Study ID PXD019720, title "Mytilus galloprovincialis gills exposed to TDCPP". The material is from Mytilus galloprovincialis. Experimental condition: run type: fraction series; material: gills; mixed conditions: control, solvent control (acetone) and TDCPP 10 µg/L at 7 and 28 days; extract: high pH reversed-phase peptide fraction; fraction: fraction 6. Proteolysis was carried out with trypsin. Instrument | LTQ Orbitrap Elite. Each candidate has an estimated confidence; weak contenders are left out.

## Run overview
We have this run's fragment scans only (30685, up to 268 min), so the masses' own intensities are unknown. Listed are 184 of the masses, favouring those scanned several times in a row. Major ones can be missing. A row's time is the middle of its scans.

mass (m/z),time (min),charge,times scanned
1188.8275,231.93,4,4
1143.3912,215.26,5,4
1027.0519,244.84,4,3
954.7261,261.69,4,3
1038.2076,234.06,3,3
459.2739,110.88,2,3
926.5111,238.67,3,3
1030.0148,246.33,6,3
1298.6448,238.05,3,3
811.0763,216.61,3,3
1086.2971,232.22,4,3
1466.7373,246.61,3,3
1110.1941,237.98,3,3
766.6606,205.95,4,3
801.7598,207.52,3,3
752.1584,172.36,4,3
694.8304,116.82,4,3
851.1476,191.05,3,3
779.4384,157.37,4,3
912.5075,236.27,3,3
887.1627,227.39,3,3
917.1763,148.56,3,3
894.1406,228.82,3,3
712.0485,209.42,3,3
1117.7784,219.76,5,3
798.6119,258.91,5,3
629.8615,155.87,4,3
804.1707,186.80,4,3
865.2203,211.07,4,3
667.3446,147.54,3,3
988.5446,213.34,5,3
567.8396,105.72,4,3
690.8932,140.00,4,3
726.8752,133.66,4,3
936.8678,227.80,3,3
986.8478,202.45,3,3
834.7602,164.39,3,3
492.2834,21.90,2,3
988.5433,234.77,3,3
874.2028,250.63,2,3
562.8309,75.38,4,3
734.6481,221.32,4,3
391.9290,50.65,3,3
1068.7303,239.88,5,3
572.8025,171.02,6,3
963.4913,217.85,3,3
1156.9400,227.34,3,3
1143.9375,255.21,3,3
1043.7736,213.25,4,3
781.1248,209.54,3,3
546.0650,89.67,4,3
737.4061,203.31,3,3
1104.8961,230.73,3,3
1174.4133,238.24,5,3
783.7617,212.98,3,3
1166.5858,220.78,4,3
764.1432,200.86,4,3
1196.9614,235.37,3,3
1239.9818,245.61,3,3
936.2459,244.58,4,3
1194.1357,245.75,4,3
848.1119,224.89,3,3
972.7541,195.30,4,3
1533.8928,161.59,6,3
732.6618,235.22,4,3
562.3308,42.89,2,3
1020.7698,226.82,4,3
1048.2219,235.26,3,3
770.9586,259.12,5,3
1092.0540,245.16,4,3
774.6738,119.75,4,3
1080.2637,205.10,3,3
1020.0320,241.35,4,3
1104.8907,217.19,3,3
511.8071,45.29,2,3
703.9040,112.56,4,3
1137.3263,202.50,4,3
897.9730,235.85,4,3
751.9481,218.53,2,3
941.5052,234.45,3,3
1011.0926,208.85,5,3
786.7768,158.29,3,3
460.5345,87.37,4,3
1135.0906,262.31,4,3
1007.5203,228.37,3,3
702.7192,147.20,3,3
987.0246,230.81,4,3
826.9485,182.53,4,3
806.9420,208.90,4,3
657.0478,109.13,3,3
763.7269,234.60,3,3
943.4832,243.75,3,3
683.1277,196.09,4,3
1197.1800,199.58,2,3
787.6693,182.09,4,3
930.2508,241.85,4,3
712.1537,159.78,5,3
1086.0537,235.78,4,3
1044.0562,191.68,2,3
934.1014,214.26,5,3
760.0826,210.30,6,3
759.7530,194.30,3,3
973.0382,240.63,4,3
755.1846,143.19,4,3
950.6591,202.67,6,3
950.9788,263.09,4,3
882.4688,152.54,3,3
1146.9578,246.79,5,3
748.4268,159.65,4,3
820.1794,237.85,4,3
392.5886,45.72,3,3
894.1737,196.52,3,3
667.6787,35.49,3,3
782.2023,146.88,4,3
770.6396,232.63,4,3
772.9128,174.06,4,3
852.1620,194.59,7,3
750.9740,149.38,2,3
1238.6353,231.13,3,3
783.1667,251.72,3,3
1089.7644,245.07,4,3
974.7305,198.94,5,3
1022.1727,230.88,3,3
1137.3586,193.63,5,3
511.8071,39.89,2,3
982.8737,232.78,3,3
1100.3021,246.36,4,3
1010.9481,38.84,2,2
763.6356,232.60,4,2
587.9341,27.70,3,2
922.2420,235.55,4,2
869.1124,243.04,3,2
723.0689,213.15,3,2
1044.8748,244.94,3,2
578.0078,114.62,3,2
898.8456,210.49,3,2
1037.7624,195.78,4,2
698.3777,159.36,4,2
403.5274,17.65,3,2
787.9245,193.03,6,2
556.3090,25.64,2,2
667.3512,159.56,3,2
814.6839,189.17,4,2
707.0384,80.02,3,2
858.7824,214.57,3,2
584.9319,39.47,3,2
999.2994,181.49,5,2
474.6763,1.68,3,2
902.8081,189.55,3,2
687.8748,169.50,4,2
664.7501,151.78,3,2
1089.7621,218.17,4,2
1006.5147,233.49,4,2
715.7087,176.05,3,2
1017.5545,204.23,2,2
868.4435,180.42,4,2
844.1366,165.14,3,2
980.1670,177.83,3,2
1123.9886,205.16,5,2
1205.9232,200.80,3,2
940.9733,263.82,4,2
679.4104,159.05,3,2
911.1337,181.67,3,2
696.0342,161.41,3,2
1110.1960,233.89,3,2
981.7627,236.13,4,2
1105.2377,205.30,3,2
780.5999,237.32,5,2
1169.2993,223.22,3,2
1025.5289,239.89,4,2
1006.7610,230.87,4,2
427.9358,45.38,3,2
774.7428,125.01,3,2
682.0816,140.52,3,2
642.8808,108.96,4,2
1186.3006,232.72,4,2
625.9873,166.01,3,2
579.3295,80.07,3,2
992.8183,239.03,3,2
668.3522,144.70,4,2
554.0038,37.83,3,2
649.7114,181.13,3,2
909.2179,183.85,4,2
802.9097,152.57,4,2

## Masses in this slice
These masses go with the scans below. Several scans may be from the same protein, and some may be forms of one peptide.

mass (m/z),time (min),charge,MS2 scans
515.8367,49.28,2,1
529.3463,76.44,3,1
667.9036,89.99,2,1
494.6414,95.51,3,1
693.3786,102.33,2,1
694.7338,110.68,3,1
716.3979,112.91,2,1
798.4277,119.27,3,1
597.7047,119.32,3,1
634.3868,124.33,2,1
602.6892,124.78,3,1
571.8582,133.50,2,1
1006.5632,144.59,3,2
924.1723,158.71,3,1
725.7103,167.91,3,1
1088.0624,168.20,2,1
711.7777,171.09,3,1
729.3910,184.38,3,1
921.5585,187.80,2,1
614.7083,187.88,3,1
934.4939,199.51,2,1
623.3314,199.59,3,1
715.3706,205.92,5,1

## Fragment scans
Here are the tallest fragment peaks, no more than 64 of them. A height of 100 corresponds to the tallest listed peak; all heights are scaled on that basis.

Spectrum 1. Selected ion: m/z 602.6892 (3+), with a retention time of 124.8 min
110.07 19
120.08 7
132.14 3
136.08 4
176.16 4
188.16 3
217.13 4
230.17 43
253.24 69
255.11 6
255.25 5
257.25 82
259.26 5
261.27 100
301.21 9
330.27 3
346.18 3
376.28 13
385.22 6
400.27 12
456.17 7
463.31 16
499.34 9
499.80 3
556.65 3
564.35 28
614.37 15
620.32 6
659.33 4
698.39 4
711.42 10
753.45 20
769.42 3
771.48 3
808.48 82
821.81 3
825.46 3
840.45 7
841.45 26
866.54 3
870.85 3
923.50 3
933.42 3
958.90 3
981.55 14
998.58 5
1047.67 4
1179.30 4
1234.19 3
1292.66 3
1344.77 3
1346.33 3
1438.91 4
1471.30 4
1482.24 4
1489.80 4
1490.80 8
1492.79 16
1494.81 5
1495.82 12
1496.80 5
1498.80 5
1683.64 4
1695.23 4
Candidate peptides:
#1 [+229.1629]-AVVDRIDPFTSK[+229.1629]	0.99
Protein: Serine/threonine-protein phosphatase 2A regulatory subunit B (MGAL_10B047844, A0A8B6FBA1)
Assignments:
- 376.28: y1
- 463.31: y2
- 564.35: y3
- 711.42: y4
- 808.48: y5
- 923.50: y6
- 301.21: b1
- 400.27: b2
- 499.34: b3
- 614.37: b4
- 998.58: b7
- 499.80: b7(2+)
- 753.45: b5-NH3
- 981.55: b7-NH3
- 346.18: int(PFT)
- 385.22: int(DRI)
- 120.08: F immonium
- 230.17: intact tag

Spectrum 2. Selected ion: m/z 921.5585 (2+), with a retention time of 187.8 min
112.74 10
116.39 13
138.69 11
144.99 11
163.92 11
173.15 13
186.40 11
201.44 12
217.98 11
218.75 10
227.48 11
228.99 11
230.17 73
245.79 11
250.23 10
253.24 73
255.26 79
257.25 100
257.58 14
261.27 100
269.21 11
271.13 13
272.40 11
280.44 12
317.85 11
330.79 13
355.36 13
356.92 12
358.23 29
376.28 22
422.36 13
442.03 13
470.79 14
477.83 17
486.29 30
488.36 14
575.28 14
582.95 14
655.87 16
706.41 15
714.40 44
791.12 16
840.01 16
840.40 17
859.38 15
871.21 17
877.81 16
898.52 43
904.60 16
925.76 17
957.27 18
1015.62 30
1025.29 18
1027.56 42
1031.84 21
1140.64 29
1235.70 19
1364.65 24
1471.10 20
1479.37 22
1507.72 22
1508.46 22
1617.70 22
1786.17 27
Candidate peptides:
#1 [+229.1629]-QQLDLAELLVNK[+229.1629]	0.99
Protein: RING-type E3 ubiquitin transferase (MGAL_10B063918, A0A8B6CCB1)
Assignments:
- 376.28: y1
- 1015.62: y7
- 358.23: b1
- 486.29: b2
- 714.40: b4
- 898.52: b6
- 1027.56: b7
- 1140.64: b8
- 230.17: intact tag

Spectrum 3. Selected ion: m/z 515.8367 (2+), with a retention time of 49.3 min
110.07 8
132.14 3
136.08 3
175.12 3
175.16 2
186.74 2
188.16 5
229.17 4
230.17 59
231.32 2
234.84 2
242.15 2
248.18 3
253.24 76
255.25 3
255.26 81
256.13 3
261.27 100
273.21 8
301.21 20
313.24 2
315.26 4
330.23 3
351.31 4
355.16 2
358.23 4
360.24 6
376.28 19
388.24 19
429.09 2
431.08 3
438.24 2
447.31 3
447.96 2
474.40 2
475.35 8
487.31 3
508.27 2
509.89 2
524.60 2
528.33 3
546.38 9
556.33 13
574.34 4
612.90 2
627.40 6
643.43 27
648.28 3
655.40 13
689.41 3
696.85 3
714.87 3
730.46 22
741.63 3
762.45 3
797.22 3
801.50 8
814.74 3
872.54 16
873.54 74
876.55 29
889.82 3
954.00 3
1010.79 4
Candidate peptides: unassigned

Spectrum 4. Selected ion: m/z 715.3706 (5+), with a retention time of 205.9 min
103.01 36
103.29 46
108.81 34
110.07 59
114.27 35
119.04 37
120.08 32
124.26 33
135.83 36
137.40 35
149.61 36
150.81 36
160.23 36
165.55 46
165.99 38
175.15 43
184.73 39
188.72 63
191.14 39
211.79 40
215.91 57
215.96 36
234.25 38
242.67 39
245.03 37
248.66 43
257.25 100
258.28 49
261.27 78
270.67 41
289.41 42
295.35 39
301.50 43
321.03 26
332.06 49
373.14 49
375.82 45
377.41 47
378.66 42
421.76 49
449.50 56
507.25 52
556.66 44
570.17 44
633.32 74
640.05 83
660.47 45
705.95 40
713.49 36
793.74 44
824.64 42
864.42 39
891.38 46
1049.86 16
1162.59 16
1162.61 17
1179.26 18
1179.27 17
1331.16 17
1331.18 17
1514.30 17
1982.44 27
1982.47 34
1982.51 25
Candidate peptides: unknown

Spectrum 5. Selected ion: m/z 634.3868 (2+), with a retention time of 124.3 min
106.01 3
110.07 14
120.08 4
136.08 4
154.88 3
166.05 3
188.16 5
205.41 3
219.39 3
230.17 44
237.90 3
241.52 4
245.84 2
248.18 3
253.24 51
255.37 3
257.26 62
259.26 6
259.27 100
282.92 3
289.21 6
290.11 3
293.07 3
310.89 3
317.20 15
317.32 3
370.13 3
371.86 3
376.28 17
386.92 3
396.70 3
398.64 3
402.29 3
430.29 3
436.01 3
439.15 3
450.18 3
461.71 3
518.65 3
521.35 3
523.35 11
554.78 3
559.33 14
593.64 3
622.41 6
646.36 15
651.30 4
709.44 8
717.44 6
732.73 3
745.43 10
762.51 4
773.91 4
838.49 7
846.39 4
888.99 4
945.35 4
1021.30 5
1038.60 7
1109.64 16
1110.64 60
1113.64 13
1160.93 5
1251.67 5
Candidate peptides:
#1 [+229.1629]-SIESVFK[+229.1629]	0.99
Protein: Uncharacterized protein (MGAL_10B073006, A0A8B6EJ50)
Assignments:
- 376.28: y1
- 523.35: y2
- 622.41: y3
- 709.44: y4
- 838.49: y5
- 317.20: b1
- 430.29: b2
- 559.33: b3
- 646.36: b4
- 745.43: b5
- 289.21: a1
- 402.29: a2
- 717.44: a5
- 120.08: F immonium
- 230.17: intact tag

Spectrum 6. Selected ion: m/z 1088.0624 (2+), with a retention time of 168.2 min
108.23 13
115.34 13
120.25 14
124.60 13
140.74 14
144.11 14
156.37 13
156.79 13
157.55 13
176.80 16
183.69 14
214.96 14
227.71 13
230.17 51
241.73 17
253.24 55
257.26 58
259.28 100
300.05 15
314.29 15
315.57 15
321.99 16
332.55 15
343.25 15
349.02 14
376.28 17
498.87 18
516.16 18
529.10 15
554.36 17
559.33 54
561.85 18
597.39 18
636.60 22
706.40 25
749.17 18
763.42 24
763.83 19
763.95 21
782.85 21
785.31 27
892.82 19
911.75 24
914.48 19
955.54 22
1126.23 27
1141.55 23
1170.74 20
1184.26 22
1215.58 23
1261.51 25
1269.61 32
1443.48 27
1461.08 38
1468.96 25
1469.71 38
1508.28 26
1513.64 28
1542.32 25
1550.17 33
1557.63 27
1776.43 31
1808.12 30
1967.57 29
Candidate peptides:
#1 [+229.1629]-LTDFGFC[+57.0215]AQLSGDSAK[+229.1629]	0.90
Protein: non-specific serine/threonine protein kinase (MGAL_10B094102, A0A8B6HFZ0)
Assignments:
- 376.28: y1
- 343.25: b1
- 559.33: b3
- 706.40: b4
- 763.42: b5
- 1141.55: b8
- 1269.61: b9
- 1469.71: b11
- 230.17: intact tag

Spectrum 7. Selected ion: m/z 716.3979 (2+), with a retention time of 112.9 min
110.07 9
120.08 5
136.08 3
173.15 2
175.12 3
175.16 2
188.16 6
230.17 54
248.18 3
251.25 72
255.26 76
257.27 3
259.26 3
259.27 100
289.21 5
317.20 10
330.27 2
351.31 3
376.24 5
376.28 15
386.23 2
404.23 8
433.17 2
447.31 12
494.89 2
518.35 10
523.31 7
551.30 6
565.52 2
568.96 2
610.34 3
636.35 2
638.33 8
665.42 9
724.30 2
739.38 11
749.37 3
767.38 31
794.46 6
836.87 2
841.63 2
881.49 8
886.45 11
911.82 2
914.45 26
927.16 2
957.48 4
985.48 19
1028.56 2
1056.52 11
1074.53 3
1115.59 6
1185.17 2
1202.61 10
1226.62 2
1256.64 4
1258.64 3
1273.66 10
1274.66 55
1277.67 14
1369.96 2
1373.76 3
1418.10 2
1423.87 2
Candidate peptides:
#1 [+229.1629]-SSFSEFAAK[+229.1629]	0.99
Protein: Transcription elongation regulator 1 (MGAL_10B061028, A0A8B6FQY8)
Assignments:
- 376.28: y1
- 447.31: y2
- 518.35: y3
- 665.42: y4
- 794.46: y5
- 881.49: y6
- 1028.56: y7
- 1115.59: y8
- 317.20: b1
- 404.23: b2
- 551.30: b3
- 638.33: b4
- 767.38: b5
- 914.45: b6
- 985.48: b7
- 1056.52: b8
- 386.23: b2-H2O
- 749.37: b5-H2O
- 289.21: a1
- 376.24: a2
- 523.31: a3
- 610.34: a4
- 739.38: a5
- 886.45: a6
- 957.48: a7
- 120.08: F immonium
- 230.17: intact tag

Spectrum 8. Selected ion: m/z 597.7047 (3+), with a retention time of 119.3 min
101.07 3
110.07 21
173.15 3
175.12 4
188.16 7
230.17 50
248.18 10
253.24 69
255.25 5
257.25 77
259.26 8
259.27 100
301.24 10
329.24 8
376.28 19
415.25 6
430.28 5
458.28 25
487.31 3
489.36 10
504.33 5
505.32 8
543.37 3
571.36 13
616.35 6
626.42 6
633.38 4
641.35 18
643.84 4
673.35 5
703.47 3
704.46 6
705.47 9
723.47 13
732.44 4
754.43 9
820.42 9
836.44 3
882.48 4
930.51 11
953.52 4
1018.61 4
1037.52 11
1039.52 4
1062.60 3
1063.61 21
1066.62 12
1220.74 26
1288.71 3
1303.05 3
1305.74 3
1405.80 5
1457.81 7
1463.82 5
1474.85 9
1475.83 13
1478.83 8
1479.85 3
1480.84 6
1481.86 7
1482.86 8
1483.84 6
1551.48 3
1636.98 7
Candidate peptides:
#1 [+229.1629]-NAPELQALPHLK[+229.1629] via the M+2 peak	0.90
Protein: Serine/threonine-protein phosphatase 2A regulatory subunit B (MGAL_10B047844, A0A8B6FBA1)
Assignments:
- 376.28: y1
- 489.36: y2
- 626.42: y3
- 723.47: y4
- 415.25: b2
- 641.35: b4
- 754.43: b5
- 882.48: b6
- 953.52: b7
- 705.47: y4-H2O
- 101.07: Q immonium
- 110.07: H immonium
- 230.17: intact tag

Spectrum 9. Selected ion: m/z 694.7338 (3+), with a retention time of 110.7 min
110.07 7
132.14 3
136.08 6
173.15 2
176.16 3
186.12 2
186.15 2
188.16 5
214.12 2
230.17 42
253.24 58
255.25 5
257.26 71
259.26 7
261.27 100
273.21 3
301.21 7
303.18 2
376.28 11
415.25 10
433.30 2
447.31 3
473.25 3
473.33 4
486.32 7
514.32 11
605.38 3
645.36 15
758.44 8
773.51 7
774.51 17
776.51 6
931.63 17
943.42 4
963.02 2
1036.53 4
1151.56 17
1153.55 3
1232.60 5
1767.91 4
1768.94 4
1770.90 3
Candidate peptides:
#1 [+229.1629]-ANVMLYDDPTK[+229.1629]K[+229.1629]	0.99
Protein: Enabled (MGAL_10B029525, A0A8B6FUH7)
Assignments:
- 376.28: y1
- 931.63: y4
- 301.21: b1
- 415.25: b2
- 514.32: b3
- 645.36: b4
- 758.44: b5
- 1036.53: b7
- 1151.56: b8
- 273.21: a1
- 486.32: a3
- 136.08: Y immonium
- 230.17: intact tag

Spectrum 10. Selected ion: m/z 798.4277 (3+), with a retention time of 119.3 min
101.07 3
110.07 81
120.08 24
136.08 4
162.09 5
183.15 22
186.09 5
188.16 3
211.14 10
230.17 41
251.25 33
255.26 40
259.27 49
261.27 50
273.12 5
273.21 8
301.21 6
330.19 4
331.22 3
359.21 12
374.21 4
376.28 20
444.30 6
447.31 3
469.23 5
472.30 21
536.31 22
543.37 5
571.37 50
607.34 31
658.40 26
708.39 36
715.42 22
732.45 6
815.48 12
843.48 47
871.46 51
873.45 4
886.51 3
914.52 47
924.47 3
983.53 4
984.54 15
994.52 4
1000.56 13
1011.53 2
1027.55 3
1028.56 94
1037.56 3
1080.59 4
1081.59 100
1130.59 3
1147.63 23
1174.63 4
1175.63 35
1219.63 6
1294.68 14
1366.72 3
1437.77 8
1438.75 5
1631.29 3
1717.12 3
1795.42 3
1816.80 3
Candidate peptides:
#1 [+229.1629]-ELVSGQANFHPIYTAC[+57.0215]K[+229.1629]	0.99
Protein: RING-type E3 ubiquitin transferase (MGAL_10B063918, A0A8B6CCB1)
Assignments:
- 376.28: y1
- 536.31: y2
- 607.34: y3
- 708.39: y4
- 871.46: y5
- 984.54: y6
- 1081.59: y7
- 359.21: b1
- 472.30: b2
- 571.37: b3
- 658.40: b4
- 715.42: b5
- 843.48: b6
- 914.52: b7
- 1028.56: b8
- 1175.63: b9
- 1011.53: b8-NH3
- 1294.68: b10-H2O
- 331.22: a1
- 444.30: a2
- 543.37: a3
- 815.48: a6
- 1000.56: a8
- 1147.63: a9
- 183.15: int(PI-CO)
- 186.09: int(GQ)
- 211.14: int(PI)
- 273.12: int(SGQ)
- 374.21: int(PIY)
- 101.07: Q immonium
- 110.07: H immonium
- 120.08: F immonium
- 136.08: Y immonium
- 230.17: intact tag

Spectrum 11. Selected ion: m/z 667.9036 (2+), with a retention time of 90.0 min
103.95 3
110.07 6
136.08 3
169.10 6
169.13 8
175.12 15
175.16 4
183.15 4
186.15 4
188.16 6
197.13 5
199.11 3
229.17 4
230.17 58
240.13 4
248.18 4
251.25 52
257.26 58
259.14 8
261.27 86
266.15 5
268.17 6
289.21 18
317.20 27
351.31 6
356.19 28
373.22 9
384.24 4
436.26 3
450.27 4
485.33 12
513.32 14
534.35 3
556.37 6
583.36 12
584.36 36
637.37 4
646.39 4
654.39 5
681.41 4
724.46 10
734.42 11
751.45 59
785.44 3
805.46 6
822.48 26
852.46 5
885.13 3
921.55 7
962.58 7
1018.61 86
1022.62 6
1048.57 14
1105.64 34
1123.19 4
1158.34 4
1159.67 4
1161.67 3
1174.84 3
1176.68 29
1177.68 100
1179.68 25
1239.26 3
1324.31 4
Candidate peptides:
#1 [+229.1629]-SPVAPAPLPTR	0.99
Protein: RNA-binding protein 4 (MGAL_10B054948, A0A8B6F942)
Assignments:
- 175.12: y1
- 373.22: y3
- 583.36: y5
- 654.39: y6
- 751.45: y7
- 822.48: y8
- 921.55: y9
- 1018.61: y10
- 317.20: b1
- 513.32: b3
- 584.36: b4
- 681.41: b5
- 962.58: b8
- 259.14: y2-NH3
- 356.19: y3-NH3
- 637.37: y6-NH3
- 734.42: y7-NH3
- 805.46: y8-NH3
- 289.21: a1
- 485.33: a3
- 556.37: a4
- 240.13: int(APA)
- 266.15: int(PAP)
- 268.17: int(PVA)
- 436.26: int(PVAPA)
- 230.17: intact tag

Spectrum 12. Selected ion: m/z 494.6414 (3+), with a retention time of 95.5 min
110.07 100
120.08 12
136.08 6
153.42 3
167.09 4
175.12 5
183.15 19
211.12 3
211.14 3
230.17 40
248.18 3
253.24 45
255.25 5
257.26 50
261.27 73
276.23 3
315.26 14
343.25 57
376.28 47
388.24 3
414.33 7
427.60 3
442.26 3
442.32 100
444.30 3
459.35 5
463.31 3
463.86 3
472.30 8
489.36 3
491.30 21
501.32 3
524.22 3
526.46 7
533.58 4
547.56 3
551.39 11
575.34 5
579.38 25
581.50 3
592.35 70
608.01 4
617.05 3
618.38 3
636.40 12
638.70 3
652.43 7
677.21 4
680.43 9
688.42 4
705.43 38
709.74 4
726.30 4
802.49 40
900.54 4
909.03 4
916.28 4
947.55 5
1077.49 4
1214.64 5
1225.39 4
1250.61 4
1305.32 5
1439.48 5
Candidate peptides:
#1 [+229.1629]-LVHTPLTDK[+229.1629]	0.99
Protein: Cytoplasmic dynein 2 heavy chain 1 (MGAL_10B034164, A0A8B6GUP3)
Assignments:
- 376.28: y1
- 491.30: y2
- 592.35: y3
- 705.43: y4
- 802.49: y5
- 343.25: b1
- 442.32: b2
- 579.38: b3
- 680.43: b4
- 315.26: a1
- 414.33: a2
- 551.39: a3
- 652.43: a4
- 183.15: int(PL-CO)
- 211.14: int(PL)
- 110.07: H immonium
- 230.17: intact tag

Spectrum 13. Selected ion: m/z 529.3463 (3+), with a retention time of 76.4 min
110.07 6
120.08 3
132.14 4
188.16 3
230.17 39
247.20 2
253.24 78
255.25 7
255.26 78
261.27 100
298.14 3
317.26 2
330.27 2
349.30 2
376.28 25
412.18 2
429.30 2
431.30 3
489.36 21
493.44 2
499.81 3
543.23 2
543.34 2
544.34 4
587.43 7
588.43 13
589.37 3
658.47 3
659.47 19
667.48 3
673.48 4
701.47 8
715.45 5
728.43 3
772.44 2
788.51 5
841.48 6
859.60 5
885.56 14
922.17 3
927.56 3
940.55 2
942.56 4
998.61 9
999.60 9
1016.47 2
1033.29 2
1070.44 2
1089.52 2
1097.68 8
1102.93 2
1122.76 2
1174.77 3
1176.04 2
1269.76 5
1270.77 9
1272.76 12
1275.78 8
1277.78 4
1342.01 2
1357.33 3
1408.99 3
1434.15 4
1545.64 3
Candidate peptides:
#1 [+229.1629]-K[+229.1629]NPEAVIK[+229.1629]	0.99
Protein: non-specific serine/threonine protein kinase (MGAL_10B094102, A0A8B6HFZ0)
Assignments:
- 376.28: y1
- 489.36: y2
- 588.43: y3
- 659.47: y4
- 788.51: y5
- 885.56: y6
- 999.60: y7
- 587.43: b1
- 701.47: b2
- 927.56: b4
- 998.61: b5
- 499.81: b5(2+)
- 1097.68: b6
- 673.48: a2
- 298.14: int(PEA)
- 412.18: int(NPEA)
- 230.17: intact tag

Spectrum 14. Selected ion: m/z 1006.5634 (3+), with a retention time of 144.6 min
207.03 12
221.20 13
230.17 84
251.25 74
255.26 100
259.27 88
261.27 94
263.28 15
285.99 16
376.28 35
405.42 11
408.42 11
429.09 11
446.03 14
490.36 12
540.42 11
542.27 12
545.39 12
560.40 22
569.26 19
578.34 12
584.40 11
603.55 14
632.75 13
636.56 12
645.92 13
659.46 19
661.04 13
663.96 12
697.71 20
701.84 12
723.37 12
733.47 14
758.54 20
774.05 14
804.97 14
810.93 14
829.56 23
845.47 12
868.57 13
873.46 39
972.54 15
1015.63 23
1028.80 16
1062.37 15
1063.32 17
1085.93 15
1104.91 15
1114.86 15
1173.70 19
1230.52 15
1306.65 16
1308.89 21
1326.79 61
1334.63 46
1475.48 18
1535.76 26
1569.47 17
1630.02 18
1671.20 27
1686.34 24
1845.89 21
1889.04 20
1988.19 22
Candidate peptides:
#1 [+229.1629]-LGSGASGNVC[+57.0215]MAK[+229.1629]PVDADAVVAIK[+229.1629]	0.90
Protein: non-specific serine/threonine protein kinase (MGAL_10B094102, A0A8B6HFZ0)
Assignments:
- 376.28: y1
- 560.40: y3
- 659.46: y4
- 758.54: y5
- 829.56: y6
- 1015.63: y8
- 1326.79: y11
- 873.46: b8
- 972.54: b9
- 1334.63: b12
- 845.47: a8
- 569.26: int(PVDADA)
- 230.17: intact tag

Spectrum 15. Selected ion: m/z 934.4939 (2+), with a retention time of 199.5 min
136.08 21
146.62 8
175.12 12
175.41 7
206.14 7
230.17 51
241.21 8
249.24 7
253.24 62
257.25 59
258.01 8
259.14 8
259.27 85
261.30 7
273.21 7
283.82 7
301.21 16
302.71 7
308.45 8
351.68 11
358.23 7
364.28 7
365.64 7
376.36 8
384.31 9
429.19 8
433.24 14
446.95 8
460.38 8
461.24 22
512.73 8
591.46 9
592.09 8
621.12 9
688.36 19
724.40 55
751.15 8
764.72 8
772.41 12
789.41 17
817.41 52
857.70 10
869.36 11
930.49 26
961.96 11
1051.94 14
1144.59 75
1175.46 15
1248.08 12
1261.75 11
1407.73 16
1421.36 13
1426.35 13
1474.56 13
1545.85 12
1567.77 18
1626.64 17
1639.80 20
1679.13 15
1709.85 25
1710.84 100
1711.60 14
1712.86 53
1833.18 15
Candidate peptides:
#1 [+229.1629]-AC[+57.0215]LNELVDYITATR	0.99
Protein: Serine/threonine-protein phosphatase 2A regulatory subunit B (MGAL_10B047844, A0A8B6FBA1)
Assignments:
- 175.12: y1
- 724.40: y6
- 1407.73: y12
- 1567.77: y13
- 301.21: b1
- 461.24: b2
- 688.36: b4
- 817.41: b5
- 930.49: b6
- 1144.59: b8
- 259.14: y2-NH3
- 273.21: a1
- 433.24: a2
- 136.08: Y immonium
- 230.17: intact tag

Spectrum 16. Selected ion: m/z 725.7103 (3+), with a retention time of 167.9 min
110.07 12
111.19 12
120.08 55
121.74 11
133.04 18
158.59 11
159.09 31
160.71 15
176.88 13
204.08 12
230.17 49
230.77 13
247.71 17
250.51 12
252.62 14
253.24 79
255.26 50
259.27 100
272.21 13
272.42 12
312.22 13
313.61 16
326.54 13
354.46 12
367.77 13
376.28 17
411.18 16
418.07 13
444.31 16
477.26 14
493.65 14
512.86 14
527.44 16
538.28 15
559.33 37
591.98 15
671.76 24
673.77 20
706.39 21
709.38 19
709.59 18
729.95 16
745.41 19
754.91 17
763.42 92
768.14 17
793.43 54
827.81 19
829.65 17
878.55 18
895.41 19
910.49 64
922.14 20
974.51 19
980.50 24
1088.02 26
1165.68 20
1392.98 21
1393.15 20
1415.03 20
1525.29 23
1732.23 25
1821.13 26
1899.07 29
Same neutral mass as scan 6, in a different charge state and at about the same time. The peaks in common include scan 6's b3, b4, b5 and y1.
Candidate peptides:
#1 [+229.1629]-LTDFGFC[+57.0215]AQLSGDSAK[+229.1629]	0.90
Protein: non-specific serine/threonine protein kinase (MGAL_10B094102, A0A8B6HFZ0)
Assignments:
- 376.28: y1
- 793.43: y6
- 444.31: b2
- 559.33: b3
- 706.39: b4
- 763.42: b5
- 910.49: b6
- 745.41: b5-H2O
- 120.08: F immonium
- 133.04: C(cam) immonium
- 230.17: intact tag

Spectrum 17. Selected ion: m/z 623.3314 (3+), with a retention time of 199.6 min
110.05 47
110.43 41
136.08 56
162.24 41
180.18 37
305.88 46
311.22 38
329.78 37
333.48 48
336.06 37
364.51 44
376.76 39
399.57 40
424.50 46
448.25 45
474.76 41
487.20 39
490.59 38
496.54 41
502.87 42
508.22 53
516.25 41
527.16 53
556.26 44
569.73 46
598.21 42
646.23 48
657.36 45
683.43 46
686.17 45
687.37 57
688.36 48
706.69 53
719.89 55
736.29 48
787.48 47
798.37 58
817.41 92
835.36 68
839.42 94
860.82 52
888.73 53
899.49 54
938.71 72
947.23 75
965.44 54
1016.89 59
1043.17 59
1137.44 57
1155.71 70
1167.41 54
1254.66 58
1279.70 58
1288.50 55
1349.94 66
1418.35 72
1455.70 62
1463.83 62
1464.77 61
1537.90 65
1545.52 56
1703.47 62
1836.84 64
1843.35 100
Candidate peptides:
#1 [+229.1629]-AC[+57.0215]LNELVDYITATR	0.90
Protein: Serine/threonine-protein phosphatase 2A regulatory subunit B (MGAL_10B047844, A0A8B6FBA1)
Assignments:
- 448.25: y4
- 839.42: y7
- 688.36: b4
- 817.41: b5
- 136.08: Y immonium

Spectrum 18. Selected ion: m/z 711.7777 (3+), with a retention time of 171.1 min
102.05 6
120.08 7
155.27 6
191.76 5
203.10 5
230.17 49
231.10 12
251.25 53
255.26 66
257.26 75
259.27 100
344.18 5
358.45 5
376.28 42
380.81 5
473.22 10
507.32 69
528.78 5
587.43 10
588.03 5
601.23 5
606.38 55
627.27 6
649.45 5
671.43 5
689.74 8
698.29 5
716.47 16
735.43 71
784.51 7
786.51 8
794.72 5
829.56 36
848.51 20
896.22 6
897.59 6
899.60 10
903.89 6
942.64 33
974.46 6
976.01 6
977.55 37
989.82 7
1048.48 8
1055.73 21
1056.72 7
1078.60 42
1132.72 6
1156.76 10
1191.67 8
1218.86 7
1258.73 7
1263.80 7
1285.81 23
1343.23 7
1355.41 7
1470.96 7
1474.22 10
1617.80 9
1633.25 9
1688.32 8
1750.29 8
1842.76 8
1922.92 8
Candidate peptides:
#1 [+229.1629]-K[+229.1629]ELLITEIEVMK[+229.1629]	0.99
Protein: non-specific serine/threonine protein kinase (MGAL_10B094102, A0A8B6HFZ0)
Assignments:
- 376.28: y1
- 507.32: y2
- 606.38: y3
- 735.43: y4
- 848.51: y5
- 977.55: y6
- 1078.60: y7
- 1191.67: y8
- 587.43: b1
- 716.47: b2
- 829.56: b3
- 942.64: b4
- 1055.73: b5
- 1156.76: b6
- 1285.81: b7
- 203.10: int(TE-CO)
- 231.10: int(TE)
- 344.18: int(ITE)
- 473.22: int(TEIE)
- 102.05: E immonium
- 230.17: intact tag

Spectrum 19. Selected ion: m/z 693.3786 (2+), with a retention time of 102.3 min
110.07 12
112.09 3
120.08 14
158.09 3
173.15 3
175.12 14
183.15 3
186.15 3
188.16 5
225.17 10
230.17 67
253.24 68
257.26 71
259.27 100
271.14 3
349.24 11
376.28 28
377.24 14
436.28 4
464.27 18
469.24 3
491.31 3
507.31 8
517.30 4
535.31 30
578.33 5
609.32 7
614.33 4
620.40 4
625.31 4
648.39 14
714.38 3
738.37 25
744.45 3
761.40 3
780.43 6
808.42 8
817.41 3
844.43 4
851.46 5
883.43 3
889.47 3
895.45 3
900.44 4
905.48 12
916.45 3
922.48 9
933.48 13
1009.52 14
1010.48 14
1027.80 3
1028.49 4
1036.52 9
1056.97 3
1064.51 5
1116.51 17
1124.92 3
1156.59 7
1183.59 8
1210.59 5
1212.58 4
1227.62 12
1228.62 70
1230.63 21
Candidate peptides:
#1 [+229.1629]-FSAIC[+57.0215]SDK[+229.1629]	0.99
Protein: Transcription elongation regulator 1 (MGAL_10B061028, A0A8B6FQY8)
Assignments:
- 376.28: y1
- 491.31: y2
- 578.33: y3
- 738.37: y4
- 851.46: y5
- 922.48: y6
- 1009.52: y7
- 377.24: b1
- 464.27: b2
- 535.31: b3
- 648.39: b4
- 808.42: b5
- 895.45: b6
- 1010.48: b7
- 517.30: b3-H2O
- 349.24: a1
- 436.28: a2
- 507.31: a3
- 620.40: a4
- 780.43: a5
- 120.08: F immonium
- 230.17: intact tag

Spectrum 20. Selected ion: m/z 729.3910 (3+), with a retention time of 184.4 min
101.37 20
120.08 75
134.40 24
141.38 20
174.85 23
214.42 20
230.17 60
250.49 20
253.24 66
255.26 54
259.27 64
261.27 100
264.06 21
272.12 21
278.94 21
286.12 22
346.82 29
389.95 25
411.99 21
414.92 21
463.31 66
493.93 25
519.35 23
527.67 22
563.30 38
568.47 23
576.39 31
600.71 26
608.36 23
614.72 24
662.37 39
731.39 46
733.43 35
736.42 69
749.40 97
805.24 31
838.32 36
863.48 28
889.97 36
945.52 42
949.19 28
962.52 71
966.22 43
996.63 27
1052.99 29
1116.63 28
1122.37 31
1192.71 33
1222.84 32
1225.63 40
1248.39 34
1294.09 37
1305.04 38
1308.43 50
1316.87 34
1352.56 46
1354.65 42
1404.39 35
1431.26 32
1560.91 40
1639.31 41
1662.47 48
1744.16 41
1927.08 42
Candidate peptides:
#1 [+229.1629]-FGEVSLTFNPEC[+57.0215]LSK[+229.1629]	0.99
Protein: RING-type E3 ubiquitin transferase (MGAL_10B063918, A0A8B6CCB1)
Assignments:
- 463.31: y2
- 576.39: y3
- 736.42: y4
- 962.52: y6
- 563.30: b3
- 662.37: b4
- 749.40: b5
- 731.39: b5-H2O
- 945.52: b7-H2O
- 120.08: F immonium
- 230.17: intact tag

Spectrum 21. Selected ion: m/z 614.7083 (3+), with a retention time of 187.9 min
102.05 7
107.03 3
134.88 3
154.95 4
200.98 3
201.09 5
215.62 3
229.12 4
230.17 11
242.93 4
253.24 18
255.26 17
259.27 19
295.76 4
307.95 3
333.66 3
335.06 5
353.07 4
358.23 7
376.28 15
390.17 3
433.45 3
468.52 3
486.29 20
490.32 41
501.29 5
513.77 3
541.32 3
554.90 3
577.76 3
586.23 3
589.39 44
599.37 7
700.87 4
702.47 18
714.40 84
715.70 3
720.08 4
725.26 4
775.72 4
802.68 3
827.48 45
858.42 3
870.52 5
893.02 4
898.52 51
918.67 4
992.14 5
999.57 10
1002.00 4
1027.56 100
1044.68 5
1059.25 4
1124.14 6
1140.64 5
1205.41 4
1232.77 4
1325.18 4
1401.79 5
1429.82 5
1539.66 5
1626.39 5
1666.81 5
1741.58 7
The same neutral mass as scan 2, at another charge and at about the same time. The peaks in common include that scan's b1, b2, b4, b6, b7, b8 and y1.
Candidate peptides:
#1 [+229.1629]-QQLDLAELLVNK[+229.1629]	0.99
Protein: RING-type E3 ubiquitin transferase (MGAL_10B063918, A0A8B6CCB1)
Assignments:
- 376.28: y1
- 490.32: y2
- 589.39: y3
- 702.47: y4
- 358.23: b1
- 486.29: b2
- 599.37: b3
- 714.40: b4
- 827.48: b5
- 898.52: b6
- 1027.56: b7
- 1140.64: b8
- 999.57: a7
- 201.09: int(AE)
- 229.12: int(LD)
- 102.05: E immonium
- 230.17: intact tag

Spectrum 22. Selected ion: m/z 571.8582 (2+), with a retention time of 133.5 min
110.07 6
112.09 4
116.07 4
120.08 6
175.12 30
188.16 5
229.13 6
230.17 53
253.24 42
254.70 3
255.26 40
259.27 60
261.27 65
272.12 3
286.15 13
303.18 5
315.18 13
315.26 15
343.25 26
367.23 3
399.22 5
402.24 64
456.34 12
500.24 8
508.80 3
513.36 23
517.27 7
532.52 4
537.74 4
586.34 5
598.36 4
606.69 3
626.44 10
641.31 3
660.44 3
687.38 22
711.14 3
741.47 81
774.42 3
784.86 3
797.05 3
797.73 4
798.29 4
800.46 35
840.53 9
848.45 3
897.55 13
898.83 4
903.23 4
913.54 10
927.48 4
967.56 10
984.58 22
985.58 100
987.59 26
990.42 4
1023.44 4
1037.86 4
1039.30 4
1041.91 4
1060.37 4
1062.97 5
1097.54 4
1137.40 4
Candidate peptides:
#1 [+229.1629]-LLGIDVGAR	0.99
Protein: RING-type E3 ubiquitin transferase (MGAL_10B063918, A0A8B6CCB1)
Assignments:
- 175.12: y1
- 303.18: y3
- 402.24: y4
- 517.27: y5
- 687.38: y7
- 800.46: y8
- 343.25: b1
- 456.34: b2
- 513.36: b3
- 626.44: b4
- 741.47: b5
- 840.53: b6
- 897.55: b7
- 229.13: y2-NH3
- 286.15: y3-NH3
- 500.24: y5-NH3
- 315.26: a1
- 272.12: int(DVG)
- 399.22: int(LGID)
- 112.09: R-NH3 immonium
- 230.17: intact tag

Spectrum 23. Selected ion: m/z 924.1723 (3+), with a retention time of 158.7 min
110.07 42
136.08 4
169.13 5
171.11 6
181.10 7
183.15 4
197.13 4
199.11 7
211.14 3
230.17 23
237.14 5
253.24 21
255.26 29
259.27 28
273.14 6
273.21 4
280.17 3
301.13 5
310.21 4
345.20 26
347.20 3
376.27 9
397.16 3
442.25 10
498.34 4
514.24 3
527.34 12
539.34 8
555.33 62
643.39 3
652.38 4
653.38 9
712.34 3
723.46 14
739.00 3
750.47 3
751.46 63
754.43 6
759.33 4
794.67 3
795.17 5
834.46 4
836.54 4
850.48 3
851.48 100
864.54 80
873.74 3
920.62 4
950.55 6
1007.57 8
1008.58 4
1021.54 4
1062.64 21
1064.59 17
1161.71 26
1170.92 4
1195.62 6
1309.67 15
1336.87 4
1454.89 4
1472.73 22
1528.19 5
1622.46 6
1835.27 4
Candidate peptides:
#1 [+229.1629]-DPIPVLPTVHYNMGGVPTNYK[+229.1629]	0.99
Protein: Succinate dehydrogenase (Ubiquinone) flavoprotein subunit (MGAL_10B018239, A0A8B6D2H6)
Assignments:
- 376.27: y1
- 539.34: y2
- 653.38: y3
- 754.43: y4
- 851.48: y5
- 950.55: y6
- 1007.57: y7
- 1064.59: y8
- 1195.62: y9
- 1309.67: y10
- 1472.73: y11
- 345.20: b1
- 442.25: b2
- 555.33: b3
- 652.38: b4
- 751.46: b5
- 864.54: b6
- 1062.64: b8
- 1161.71: b9
- 834.46: y5-NH3
- 527.34: a3
- 723.46: a5
- 836.54: a6
- 169.13: int(PV-CO)
- 171.11: int(PT-CO)
- 181.10: int(PT-H2O)
- 183.15: int(PI-CO)
- 197.13: int(PV)
- 199.11: int(PT)
- 211.14: int(PI)
- 237.14: int(VH)
- 273.14: int(HY-CO)
- 301.13: int(HY)
- 310.21: int(IPV)
- 514.24: int(VHYN)
- 712.34: int(PTVHYN)
- 110.07: H immonium
- 136.08: Y immonium
- 230.17: intact tag

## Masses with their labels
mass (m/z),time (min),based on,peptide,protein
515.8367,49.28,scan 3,unknown,-
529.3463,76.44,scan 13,[+229.1629]-K[+229.1629]NPEAVIK[+229.1629],non-specific serine/threonine protein kinase (A0A8B6HFZ0)
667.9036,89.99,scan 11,[+229.1629]-SPVAPAPLPTR,RNA-binding protein 4 (A0A8B6F942)
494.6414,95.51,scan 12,[+229.1629]-LVHTPLTDK[+229.1629],Cytoplasmic dynein 2 heavy chain 1 (A0A8B6GUP3)
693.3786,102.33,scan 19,[+229.1629]-FSAIC[+57.0215]SDK[+229.1629],Transcription elongation regulator 1 (A0A8B6FQY8)
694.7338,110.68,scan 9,[+229.1629]-ANVMLYDDPTK[+229.1629]K[+229.1629],Enabled (A0A8B6FUH7)
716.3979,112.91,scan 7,[+229.1629]-SSFSEFAAK[+229.1629],Transcription elongation regulator 1 (A0A8B6FQY8)
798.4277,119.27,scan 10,[+229.1629]-ELVSGQANFHPIYTAC[+57.0215]K[+229.1629],RING-type E3 ubiquitin transferase (A0A8B6CCB1)
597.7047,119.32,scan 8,[+229.1629]-NAPELQALPHLK[+229.1629] via the M+2 peak,Serine/threonine-protein phosphatase 2A regulatory subunit B (A0A8B6FBA1)
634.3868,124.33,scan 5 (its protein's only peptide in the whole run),[+229.1629]-SIESVFK[+229.1629],Uncharacterized protein (A0A8B6EJ50) (rests on one peptide)
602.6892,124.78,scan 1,[+229.1629]-AVVDRIDPFTSK[+229.1629],Serine/threonine-protein phosphatase 2A regulatory subunit B (A0A8B6FBA1)
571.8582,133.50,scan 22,[+229.1629]-LLGIDVGAR,RING-type E3 ubiquitin transferase (A0A8B6CCB1)
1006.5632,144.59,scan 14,[+229.1629]-LGSGASGNVC[+57.0215]MAK[+229.1629]PVDADAVVAIK[+229.1629],non-specific serine/threonine protein kinase (A0A8B6HFZ0)
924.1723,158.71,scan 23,[+229.1629]-DPIPVLPTVHYNMGGVPTNYK[+229.1629],Succinate dehydrogenase (Ubiquinone) flavoprotein subunit (A0A8B6D2H6)
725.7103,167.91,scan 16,[+229.1629]-LTDFGFC[+57.0215]AQLSGDSAK[+229.1629],non-specific serine/threonine protein kinase (A0A8B6HFZ0)
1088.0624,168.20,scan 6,[+229.1629]-LTDFGFC[+57.0215]AQLSGDSAK[+229.1629],non-specific serine/threonine protein kinase (A0A8B6HFZ0)
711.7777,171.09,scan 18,[+229.1629]-K[+229.1629]ELLITEIEVMK[+229.1629],non-specific serine/threonine protein kinase (A0A8B6HFZ0)
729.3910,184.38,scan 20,[+229.1629]-FGEVSLTFNPEC[+57.0215]LSK[+229.1629],RING-type E3 ubiquitin transferase (A0A8B6CCB1)
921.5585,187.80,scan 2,[+229.1629]-QQLDLAELLVNK[+229.1629],RING-type E3 ubiquitin transferase (A0A8B6CCB1)
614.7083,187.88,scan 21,[+229.1629]-QQLDLAELLVNK[+229.1629],RING-type E3 ubiquitin transferase (A0A8B6CCB1)
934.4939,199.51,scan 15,[+229.1629]-AC[+57.0215]LNELVDYITATR,Serine/threonine-protein phosphatase 2A regulatory subunit B (A0A8B6FBA1)
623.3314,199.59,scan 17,[+229.1629]-AC[+57.0215]LNELVDYITATR,Serine/threonine-protein phosphatase 2A regulatory subunit B (A0A8B6FBA1)
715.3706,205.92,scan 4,unknown,-

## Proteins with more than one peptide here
- Scans 1, 8, 15 and 17: 3 peptides of Serine/threonine-protein phosphatase 2A regulatory subunit B (MGAL_10B047844, A0A8B6FBA1). These scans cover residues 5-16, 37-48 and 87-100 of its 694 residues.
- Scans 2, 10, 20, 21 and 22: 4 peptides of RING-type E3 ubiquitin transferase (MGAL_10B063918, A0A8B6CCB1). These scans cover residues 601-609, 832-846, 927-943 and 1211-1222 of its 1340 residues.
- Scans 6, 13, 14, 16 and 18: 4 peptides of non-specific serine/threonine protein kinase (MGAL_10B094102, A0A8B6HFZ0). These scans cover residues 66-73, 217-240, 250-261 and 348-363 of its 486 residues.
- Scans 7 and 19: 2 peptides of Transcription elongation regulator 1 (MGAL_10B061028, A0A8B6FQY8). These scans cover residues 628-636 and 883-890 of its 988 residues.